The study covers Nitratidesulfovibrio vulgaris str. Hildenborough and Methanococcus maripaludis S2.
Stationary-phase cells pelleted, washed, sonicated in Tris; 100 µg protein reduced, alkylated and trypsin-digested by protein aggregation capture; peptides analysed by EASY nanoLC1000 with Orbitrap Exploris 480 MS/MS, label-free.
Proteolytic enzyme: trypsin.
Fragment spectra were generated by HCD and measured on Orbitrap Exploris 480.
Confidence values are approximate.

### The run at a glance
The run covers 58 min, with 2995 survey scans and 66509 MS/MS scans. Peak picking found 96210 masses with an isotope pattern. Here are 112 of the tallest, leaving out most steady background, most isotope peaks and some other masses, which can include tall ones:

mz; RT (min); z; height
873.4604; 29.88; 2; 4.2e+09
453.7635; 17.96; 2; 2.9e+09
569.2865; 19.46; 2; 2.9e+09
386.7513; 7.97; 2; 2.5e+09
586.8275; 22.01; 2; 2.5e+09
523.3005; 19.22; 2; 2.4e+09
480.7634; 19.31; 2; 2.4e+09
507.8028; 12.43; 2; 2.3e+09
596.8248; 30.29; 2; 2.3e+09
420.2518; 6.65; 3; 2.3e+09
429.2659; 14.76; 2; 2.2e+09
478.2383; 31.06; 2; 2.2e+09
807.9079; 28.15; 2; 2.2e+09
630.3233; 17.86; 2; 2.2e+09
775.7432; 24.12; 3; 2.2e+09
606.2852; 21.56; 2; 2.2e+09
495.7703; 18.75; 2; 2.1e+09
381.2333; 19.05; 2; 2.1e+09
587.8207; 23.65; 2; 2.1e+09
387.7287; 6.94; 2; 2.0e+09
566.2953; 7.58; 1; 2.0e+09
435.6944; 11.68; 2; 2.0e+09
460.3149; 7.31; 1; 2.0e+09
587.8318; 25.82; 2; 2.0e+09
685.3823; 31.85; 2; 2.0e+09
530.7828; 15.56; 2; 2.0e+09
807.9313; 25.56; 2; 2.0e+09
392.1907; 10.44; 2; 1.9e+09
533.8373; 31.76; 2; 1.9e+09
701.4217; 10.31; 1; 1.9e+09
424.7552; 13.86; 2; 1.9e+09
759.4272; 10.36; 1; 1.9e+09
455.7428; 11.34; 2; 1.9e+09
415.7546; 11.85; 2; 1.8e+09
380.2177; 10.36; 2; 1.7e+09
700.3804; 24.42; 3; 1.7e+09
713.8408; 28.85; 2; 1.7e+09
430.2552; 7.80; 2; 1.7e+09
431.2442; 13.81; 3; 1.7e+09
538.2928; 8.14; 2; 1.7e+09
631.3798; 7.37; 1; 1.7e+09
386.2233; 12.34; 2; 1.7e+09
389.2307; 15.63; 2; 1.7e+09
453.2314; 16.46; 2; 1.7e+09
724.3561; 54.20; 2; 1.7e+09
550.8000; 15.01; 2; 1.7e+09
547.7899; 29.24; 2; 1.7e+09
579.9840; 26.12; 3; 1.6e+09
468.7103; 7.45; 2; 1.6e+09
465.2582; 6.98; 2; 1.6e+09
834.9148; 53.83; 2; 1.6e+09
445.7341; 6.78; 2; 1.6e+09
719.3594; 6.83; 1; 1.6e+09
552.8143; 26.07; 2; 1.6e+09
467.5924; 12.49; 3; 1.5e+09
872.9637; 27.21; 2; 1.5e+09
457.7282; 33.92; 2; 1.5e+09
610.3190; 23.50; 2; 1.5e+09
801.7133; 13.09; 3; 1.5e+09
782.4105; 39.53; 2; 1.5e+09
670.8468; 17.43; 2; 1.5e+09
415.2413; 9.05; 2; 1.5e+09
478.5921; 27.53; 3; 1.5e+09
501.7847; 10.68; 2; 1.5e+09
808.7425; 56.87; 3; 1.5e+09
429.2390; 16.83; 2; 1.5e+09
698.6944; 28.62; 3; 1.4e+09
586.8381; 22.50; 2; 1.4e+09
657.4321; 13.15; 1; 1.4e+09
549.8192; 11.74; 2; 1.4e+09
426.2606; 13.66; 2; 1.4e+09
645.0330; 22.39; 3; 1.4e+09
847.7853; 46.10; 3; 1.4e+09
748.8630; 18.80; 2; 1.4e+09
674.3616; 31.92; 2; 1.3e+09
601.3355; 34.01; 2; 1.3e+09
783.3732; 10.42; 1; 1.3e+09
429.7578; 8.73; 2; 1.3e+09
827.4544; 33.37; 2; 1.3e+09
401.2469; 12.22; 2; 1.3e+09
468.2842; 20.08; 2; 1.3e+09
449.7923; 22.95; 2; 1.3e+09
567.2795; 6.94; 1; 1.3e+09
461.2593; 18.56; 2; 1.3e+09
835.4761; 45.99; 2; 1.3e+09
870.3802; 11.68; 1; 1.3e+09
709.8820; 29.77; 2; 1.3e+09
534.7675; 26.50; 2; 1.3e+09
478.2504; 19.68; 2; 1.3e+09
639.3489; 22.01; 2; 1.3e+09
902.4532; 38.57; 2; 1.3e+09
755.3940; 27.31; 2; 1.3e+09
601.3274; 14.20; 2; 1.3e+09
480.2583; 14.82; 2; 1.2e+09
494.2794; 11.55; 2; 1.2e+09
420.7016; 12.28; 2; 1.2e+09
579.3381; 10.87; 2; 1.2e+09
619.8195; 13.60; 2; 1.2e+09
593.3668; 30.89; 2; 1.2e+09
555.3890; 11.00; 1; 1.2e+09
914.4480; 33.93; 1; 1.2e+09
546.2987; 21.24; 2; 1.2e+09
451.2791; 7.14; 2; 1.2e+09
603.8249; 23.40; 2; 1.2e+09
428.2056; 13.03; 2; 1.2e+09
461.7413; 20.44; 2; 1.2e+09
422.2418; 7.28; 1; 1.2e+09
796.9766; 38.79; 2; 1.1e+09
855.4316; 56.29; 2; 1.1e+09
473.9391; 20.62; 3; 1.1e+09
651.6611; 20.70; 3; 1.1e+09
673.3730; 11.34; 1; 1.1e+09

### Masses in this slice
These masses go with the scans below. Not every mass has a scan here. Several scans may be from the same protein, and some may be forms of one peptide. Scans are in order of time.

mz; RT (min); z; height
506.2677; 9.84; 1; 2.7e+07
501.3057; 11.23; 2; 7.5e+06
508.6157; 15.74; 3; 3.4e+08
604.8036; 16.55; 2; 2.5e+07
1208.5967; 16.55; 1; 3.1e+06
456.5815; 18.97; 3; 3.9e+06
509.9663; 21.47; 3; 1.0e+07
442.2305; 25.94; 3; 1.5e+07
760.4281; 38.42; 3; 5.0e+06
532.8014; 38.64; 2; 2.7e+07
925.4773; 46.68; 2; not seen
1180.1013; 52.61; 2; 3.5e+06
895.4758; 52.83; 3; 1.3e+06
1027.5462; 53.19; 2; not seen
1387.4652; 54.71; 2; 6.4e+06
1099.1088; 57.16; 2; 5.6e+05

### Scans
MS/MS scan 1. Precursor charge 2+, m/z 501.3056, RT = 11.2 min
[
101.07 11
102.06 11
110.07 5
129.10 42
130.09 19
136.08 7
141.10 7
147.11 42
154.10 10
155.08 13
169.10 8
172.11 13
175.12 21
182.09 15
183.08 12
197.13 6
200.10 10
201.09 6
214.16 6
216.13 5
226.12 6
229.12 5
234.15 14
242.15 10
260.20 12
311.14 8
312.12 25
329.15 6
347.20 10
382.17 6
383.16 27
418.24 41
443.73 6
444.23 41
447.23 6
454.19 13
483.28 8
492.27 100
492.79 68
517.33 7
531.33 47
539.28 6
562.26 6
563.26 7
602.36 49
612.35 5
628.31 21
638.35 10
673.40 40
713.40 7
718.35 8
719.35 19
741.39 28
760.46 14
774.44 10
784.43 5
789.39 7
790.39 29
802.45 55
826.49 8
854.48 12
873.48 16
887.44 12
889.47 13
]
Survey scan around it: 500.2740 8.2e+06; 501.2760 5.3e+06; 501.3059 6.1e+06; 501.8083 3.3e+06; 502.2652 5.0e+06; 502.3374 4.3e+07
Peptide call: QLDKAVLSK
Certainty: 70%
Lower-ranked matches: other [30%]
Peak annotations: precursor-17^2 = 492.79; y1 = 147.11; y1-18 = 129.10; y1-17 = 130.09; y2 = 234.15; y7 = 760.46; a1 = 101.07; b2 = 242.15; b6-17 = 638.35; y5 = 517.33; a2 = 214.16; b5-17 = 539.28; y2-18 = 216.13
Apparently also in the isolation window: IPAGVDTGNR, 2+, precursor 500.27. Ions: y1 = 175.12; y4 = 447.23; y5 = 562.26; y7 = 718.35; y8 = 789.39

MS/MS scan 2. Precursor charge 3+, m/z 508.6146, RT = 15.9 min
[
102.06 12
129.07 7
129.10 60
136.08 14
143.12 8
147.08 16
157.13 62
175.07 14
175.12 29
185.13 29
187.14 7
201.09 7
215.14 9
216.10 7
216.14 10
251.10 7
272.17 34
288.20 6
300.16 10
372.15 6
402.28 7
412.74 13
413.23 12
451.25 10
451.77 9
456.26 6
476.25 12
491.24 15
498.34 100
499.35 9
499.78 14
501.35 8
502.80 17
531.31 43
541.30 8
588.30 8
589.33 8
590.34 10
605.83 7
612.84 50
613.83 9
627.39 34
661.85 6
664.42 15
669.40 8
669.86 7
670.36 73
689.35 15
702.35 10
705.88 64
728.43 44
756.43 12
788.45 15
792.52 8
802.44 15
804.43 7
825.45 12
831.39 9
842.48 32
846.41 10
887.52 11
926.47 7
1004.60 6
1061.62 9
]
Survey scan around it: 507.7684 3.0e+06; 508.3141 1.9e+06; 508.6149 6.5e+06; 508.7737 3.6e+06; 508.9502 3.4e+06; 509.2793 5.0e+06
Peptide call: LADYGPDKYVVKR
Certainty: 99%
Peak annotations: y11^2 = 670.36; y12^2 = 705.88; a2 = 157.13; y10^2 = 612.84; y9^2 = 531.31; y1 = 175.12; b2 = 185.13; y8^2 = 502.80; y5 = 664.42; imm(Y) = 136.08; b3 = 300.16; y9 = 1061.62; y4 = 501.35; y6 = 792.52; y3 = 402.28; y11-17^2 = 661.85; y8 = 1004.60
Apparently also in the isolation window: SSNTEPLLR, 2+, precursor 508.78. Ions: b2 = 175.07; y2 = 288.20; y4 = 498.34; y5 = 627.39; y6 = 728.43; y7 = 842.48

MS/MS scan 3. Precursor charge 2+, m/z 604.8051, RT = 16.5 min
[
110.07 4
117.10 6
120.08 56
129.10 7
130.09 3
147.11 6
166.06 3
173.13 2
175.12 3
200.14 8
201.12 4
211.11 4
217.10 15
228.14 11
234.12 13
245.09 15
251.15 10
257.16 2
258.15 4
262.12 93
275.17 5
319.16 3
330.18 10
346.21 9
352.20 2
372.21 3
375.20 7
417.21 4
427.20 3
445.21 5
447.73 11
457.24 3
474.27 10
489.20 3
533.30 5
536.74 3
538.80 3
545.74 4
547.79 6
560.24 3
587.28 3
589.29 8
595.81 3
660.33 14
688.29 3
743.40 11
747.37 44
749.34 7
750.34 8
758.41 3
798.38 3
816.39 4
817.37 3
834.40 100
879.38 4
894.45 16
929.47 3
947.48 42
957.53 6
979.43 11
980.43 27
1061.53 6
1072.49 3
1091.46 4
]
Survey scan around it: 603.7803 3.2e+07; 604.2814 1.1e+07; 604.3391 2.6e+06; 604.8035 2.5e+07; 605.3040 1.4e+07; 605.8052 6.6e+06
Peptide call: FNISSADQAQK
Certainty: 99%
Peak annotations: y8 = 834.40; b2 = 262.12; imm(F) = 120.08; y7 = 747.37; y9 = 947.48; b2-17 = 245.09; y6 = 660.33; a2 = 234.12; internal NI = 228.14; y4 = 474.27; y3 = 346.21; y5 = 589.29; internal NI-28 = 200.14; b3 = 375.20; y1-18 = 129.10; y1 = 147.11; y10 = 1061.53; b4-17 = 445.21; y2 = 275.17; y8-18 = 816.39; y2-17 = 258.15; internal IS = 201.12; y4-17 = 457.24; y8-17 = 817.37; y1-17 = 130.09; y9-18 = 929.47; internal IS-28 = 173.13; y2-18 = 257.16

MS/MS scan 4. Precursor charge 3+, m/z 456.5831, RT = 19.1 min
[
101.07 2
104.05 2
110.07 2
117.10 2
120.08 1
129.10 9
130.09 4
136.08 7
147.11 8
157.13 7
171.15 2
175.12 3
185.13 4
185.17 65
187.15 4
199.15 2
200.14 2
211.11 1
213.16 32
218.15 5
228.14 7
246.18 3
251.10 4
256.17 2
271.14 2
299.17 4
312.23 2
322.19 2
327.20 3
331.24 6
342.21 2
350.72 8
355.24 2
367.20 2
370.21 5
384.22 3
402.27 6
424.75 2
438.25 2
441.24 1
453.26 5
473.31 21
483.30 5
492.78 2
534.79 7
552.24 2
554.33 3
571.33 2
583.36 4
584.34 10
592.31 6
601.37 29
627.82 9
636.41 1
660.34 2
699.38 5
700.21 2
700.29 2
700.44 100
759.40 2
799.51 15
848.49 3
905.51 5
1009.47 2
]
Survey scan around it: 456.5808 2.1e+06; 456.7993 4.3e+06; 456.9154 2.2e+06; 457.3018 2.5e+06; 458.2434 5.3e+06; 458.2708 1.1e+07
Compared with scan 2, this peptide measures about 156.09 Da lighter. Recurring here: scan 2's b2. Shifted by that mass, divided by the ion's charge: scan 2's y6 to 636.41 (y5 here), y8 to 848.49 (y7 here), y8^2 to 424.75 (y7^2 here), y9 to 905.51 (y8 here), y9^2 to 453.26 (y8^2 here).
Peptide call: LADYGPDKYVVK
Certainty: 90%
Peak annotations: y1-18 = 129.10; y11^2 = 627.82; y1 = 147.11; y9^2 = 534.79; a2 = 157.13; imm(Y) = 136.08; y10^2 = 592.31; y8^2 = 453.26; y8 = 905.51; y1-17 = 130.09; b2 = 185.13; y7 = 848.49; y2 = 246.18; y7^2 = 424.75; y5 = 636.41

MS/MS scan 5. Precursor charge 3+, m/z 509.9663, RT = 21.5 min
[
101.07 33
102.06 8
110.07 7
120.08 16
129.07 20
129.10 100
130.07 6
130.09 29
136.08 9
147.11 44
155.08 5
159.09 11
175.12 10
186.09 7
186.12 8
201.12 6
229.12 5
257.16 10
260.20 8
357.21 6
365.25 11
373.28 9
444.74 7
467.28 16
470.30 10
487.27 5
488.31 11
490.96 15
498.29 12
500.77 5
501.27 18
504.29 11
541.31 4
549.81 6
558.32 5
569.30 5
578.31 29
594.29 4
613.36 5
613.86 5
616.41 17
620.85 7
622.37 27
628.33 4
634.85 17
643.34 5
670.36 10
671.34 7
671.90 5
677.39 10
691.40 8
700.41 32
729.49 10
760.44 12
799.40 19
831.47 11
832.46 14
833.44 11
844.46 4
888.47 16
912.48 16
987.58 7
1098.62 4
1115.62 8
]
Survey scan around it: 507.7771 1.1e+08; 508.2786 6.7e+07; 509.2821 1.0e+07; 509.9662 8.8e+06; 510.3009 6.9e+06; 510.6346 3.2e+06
Peptide call: GAGVKQEEIKDLLK
Certainty: 99%
Peak annotations: y1-18 = 129.10; y1 = 147.11; a2 = 101.07; y12^2 = 700.41; y1-17 = 130.09; b11^2 = 578.31; y10^2 = 622.37; b2 = 129.07; b8 = 799.40; y5 = 616.41; b12^2 = 634.85; b9 = 912.48; y12^3 = 467.28; y13^3 = 490.96; precursor-17^3 = 504.29; y6^2 = 365.25; y4 = 488.31; y4-18 = 470.30; y6 = 729.49; b7 = 670.36; internal KQ = 257.16; y3 = 373.28; imm(E) = 102.06; y2 = 260.20; b3 = 186.09; y8 = 987.58; internal IKD = 357.21; internal DL-28 = 201.12; y9-17^2 = 549.81; y9^2 = 558.32; y10-18^2 13C = 613.86; y10-18^2 = 613.36; internal DL = 229.12; b11-18^2 = 569.30; b6 = 541.31

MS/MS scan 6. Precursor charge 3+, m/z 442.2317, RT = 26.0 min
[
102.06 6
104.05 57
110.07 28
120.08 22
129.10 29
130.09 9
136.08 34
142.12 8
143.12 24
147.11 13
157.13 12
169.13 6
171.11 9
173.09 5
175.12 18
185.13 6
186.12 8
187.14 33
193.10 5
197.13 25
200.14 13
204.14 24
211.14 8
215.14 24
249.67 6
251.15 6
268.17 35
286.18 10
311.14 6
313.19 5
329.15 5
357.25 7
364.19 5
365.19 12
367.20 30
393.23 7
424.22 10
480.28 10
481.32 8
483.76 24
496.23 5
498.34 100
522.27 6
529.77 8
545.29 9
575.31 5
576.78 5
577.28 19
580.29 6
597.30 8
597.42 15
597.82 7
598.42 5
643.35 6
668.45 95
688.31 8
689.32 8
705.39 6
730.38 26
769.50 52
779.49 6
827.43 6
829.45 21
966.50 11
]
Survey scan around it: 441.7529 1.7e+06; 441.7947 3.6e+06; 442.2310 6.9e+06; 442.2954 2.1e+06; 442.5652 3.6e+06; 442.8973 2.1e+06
Peptide call: MNLHVSYLYGK
Certainty: 99%
Peak annotations: imm(M) = 104.05; imm(Y) = 136.08; y3 = 367.20; y1-18 = 129.10; imm(H) = 110.07; y6 = 730.38; y2 = 204.14; y8^2 = 483.76; y7 = 829.45; y1 = 147.11; internal NLH = 365.19; y8 = 966.50; y4 = 480.28; y1-17 = 130.09; y2-18 = 186.12; y5 = 643.35; b4 = 496.23; internal SYL = 364.19
Apparently also in the isolation window: ITAVPILR, 2+, precursor 441.80. Ions: y1 = 175.12; b2 = 215.14; b3 = 286.18; y4 = 498.34; y6 = 668.45; y7 = 769.50

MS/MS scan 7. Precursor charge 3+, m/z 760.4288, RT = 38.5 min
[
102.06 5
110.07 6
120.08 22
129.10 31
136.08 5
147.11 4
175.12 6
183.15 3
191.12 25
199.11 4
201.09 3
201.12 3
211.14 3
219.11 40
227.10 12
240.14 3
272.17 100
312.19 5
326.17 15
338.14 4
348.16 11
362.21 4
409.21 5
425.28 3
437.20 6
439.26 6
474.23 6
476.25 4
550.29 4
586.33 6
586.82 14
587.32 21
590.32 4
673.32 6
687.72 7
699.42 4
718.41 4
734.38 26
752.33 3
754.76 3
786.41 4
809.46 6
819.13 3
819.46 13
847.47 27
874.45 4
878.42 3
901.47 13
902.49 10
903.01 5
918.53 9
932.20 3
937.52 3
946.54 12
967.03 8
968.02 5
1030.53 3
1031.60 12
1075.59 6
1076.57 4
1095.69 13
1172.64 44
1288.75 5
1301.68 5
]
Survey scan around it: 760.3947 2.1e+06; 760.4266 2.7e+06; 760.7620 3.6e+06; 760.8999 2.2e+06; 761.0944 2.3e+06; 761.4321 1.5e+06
Peptide call: AFKESVSEIGSILVTKLDGSAK
Certainty: 99%
Peak annotations: b2 = 219.11; y1-18 = 129.10; a2 = 191.12; imm(F) = 120.08; y8 = 819.46; y10 = 1031.60; y18^2 = 902.49; y9 = 918.53; y19^2 = 967.03; y20^3 = 687.72; y16^2 = 809.46; imm(E) = 102.06; y13 = 1288.75; y1 = 147.11; y4 = 362.21; y6 = 590.32; b4 = 476.25; y7 = 718.41; y2-17 = 201.12; b10-18 = 1030.53; b8 = 878.42
Apparently also in the isolation window: FAEPEVLFLSDPR, 2+, precursor 760.39. Ions: y1 = 175.12; y2 = 272.17; b3 = 348.16; y4 = 474.23; y5 = 587.32; b6 = 673.32; y6 = 734.38; b7 = 786.41; y7 = 847.47; y8 = 946.54; y9 = 1075.59; y10 = 1172.64; y11 = 1301.68

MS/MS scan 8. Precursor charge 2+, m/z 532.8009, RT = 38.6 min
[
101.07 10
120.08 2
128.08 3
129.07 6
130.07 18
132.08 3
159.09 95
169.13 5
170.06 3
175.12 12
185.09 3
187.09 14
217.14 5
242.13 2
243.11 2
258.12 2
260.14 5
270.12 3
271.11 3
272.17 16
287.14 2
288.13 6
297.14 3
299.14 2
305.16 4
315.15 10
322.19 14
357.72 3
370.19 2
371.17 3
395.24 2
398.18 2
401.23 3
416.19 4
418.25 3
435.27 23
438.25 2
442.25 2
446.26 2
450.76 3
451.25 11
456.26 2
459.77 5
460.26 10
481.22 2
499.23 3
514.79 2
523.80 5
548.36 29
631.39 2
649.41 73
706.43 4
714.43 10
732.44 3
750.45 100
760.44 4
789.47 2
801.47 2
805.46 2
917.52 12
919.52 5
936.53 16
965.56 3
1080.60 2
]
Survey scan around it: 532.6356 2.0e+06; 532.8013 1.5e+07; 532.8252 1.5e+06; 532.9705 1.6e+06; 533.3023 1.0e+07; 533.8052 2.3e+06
Peptide call: GAWTTILFR
Certainty: 99%
Peak annotations: y6 = 750.45; imm(W) = 159.09; y5 = 649.41; y4 = 548.36; y3 = 435.27; y7 = 936.53; y2 = 322.19; y1 = 175.12; a2 = 101.07; b3 = 315.15; y7-17^2 = 460.26; internal WT = 288.13; b2 = 129.07; internal WT-28 = 260.14; precursor-18^2 = 523.80; y7-17 = 919.52; y7-18^2 = 459.77; y2-17 = 305.16; b4 = 416.19; y6-18 = 732.44; y3-17 = 418.25; b3-18 = 297.14; b5-18 = 499.23; internal WT-18 = 270.12; internal AW = 258.12; b4-18 = 398.18; y5-18 = 631.39; imm(F) = 120.08

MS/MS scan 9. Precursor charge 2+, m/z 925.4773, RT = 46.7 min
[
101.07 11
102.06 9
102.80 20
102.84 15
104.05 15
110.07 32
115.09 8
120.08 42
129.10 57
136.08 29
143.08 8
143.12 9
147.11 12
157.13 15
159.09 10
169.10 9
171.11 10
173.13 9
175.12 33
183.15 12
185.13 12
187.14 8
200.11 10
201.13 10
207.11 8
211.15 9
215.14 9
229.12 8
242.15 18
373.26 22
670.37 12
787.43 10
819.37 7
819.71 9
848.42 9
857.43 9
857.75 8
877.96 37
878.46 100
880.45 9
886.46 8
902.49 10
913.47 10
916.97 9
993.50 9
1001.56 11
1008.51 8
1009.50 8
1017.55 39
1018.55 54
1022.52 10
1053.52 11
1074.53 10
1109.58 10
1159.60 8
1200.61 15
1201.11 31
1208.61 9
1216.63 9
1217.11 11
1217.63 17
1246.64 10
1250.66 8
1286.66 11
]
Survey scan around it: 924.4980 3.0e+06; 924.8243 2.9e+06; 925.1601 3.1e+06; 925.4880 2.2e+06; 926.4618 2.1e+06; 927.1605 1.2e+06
Peptide call: unknown

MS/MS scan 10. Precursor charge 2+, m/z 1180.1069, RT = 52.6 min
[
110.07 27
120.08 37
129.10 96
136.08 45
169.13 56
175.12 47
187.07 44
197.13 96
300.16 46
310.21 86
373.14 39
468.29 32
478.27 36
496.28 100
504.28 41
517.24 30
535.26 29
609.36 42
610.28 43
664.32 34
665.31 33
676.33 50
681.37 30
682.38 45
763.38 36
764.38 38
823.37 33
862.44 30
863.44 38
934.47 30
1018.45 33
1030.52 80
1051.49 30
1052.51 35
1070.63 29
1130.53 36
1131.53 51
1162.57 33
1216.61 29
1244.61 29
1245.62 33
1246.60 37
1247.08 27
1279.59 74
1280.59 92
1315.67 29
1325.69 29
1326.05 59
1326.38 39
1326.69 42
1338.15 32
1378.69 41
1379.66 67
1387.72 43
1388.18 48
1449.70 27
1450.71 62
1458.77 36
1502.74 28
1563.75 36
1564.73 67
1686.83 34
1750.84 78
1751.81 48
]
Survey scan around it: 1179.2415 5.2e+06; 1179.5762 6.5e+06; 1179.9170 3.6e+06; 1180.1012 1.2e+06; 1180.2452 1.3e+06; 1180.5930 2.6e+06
Peptide call: unknown

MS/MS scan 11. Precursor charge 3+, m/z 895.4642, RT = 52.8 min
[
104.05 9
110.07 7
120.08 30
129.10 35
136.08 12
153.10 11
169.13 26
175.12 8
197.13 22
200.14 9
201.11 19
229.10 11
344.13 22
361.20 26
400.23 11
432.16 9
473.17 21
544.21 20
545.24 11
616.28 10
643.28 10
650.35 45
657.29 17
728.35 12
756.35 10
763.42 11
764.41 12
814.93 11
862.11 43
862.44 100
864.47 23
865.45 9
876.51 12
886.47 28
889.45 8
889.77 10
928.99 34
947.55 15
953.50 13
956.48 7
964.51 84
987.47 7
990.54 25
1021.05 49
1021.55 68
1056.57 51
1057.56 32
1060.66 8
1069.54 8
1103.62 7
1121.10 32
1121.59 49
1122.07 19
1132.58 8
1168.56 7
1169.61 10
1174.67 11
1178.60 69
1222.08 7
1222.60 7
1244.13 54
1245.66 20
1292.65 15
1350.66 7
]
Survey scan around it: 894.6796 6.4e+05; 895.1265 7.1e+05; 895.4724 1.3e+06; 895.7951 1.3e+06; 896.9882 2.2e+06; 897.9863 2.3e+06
Peptide call: VPMDEALAEVTLDISGRPWLEWR picked at isotope +1
Certainty: 99%
Peak annotations: y16^2 = 964.51; y20^2 = 1178.60; y17^2 13C = 1021.55; y21^2 = 1244.13; y18^2 = 1056.57; y17^2 = 1021.05; y10^2 = 650.35; y15^2 = 928.99; y19^2 = 1121.10; y6 = 886.47; a2 = 169.13; y2 = 361.20; y14^2 = 864.47; internal PMD = 344.13; b2 = 197.13; internal PMDE = 473.17; internal PMDEA = 544.21; internal PM-28 = 201.11; internal PMDEAL = 657.29; y22^2 = 1292.65; y12^2 = 764.41; internal PM = 229.10; y13^2 = 814.93; b6 = 643.28; imm(M) = 104.05; precursor-17^3 = 889.45; y1 = 175.12

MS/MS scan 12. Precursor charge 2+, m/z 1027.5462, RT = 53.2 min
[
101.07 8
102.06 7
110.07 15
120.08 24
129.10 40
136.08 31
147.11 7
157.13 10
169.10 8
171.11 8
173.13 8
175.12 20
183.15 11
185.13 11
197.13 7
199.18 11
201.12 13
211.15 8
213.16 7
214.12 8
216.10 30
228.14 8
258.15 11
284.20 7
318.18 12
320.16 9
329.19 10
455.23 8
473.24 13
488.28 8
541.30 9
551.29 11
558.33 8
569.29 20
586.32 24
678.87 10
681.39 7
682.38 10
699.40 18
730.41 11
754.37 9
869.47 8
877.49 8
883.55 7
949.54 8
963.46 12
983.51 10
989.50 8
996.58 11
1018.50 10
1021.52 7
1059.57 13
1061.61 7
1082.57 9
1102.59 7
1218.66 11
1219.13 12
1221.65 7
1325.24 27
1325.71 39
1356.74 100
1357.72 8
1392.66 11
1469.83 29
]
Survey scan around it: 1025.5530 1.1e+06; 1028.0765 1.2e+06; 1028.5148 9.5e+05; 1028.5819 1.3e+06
Peptide call: not identified

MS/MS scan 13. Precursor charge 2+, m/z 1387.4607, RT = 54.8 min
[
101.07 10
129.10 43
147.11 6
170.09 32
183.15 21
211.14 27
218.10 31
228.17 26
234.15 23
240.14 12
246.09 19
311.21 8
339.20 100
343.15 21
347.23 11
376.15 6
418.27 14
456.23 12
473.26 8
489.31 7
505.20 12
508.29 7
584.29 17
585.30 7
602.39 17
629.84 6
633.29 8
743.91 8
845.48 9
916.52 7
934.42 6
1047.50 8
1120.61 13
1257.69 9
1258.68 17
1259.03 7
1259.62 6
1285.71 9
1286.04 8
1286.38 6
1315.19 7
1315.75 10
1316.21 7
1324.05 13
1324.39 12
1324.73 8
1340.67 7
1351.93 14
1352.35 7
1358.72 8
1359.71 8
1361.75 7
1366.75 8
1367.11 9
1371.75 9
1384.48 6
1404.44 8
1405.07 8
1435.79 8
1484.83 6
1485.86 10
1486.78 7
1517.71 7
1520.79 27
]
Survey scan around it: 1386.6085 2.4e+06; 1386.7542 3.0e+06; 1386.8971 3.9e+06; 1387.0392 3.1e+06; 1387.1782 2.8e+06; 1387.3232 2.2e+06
Peptide call: unknown

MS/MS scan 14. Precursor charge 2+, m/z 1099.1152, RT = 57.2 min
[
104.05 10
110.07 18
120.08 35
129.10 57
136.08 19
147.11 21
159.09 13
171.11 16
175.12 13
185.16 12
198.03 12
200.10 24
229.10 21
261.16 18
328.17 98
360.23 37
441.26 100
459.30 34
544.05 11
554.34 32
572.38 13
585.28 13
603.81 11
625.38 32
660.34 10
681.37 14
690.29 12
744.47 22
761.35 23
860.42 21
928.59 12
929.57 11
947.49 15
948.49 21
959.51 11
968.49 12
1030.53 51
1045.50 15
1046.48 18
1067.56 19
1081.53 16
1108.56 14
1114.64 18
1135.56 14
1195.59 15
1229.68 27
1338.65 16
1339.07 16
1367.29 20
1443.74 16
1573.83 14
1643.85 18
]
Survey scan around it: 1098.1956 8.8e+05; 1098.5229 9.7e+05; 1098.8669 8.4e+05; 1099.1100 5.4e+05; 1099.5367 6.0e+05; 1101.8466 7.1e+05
Peptide call: none found

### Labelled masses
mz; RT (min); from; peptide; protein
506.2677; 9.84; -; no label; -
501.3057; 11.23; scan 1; QLDKAVLSK (uncertain); Uncharacterized protein (Q72AP4), if the peptide is right
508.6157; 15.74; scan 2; LADYGPDKYVVKR; Uncharacterized protein (Q72AP4)
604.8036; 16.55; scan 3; FNISSADQAQK; Uncharacterized protein (Q72AP4)
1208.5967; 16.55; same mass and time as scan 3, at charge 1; FNISSADQAQK; Uncharacterized protein (Q72AP4)
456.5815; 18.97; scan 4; LADYGPDKYVVK; Uncharacterized protein (Q72AP4)
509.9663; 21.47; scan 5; GAGVKQEEIKDLLK; srp54
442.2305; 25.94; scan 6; MNLHVSYLYGK; hisB
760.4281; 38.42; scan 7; AFKESVSEIGSILVTKLDGSAK; srp54
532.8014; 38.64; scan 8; GAWTTILFR; Uncharacterized protein (Q72AP4)
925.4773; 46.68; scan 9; no label; -
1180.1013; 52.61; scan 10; no label; -
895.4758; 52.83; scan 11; VPMDEALAEVTLDISGRPWLEWR picked at isotope +1; hisB
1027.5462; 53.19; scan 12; no label; -
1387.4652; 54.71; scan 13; no label; -
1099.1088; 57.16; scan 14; no label; -

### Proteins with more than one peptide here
- Scans 2, 3, 4 and 8: 4 peptides of Uncharacterized protein (DVU_1948, Q72AP4, Nitratidesulfovibrio vulgaris). These scans cover residues 31-39, 47-59 and 73-83 of its 96 residues. Scan 1 may belong here too.
- Scans 5 and 7: 2 peptides of Signal recognition particle 54 kDa protein (srp54, Q6LX03, Methanococcus maripaludis). These scans cover residues 233-254 and 402-415 of its 450 residues.
- Scans 6 and 11: 2 peptides of Imidazoleglycerol-phosphate dehydratase (hisB, P61659, Nitratidesulfovibrio vulgaris). These scans cover residues 100-122 and 152-162 of its 198 residues.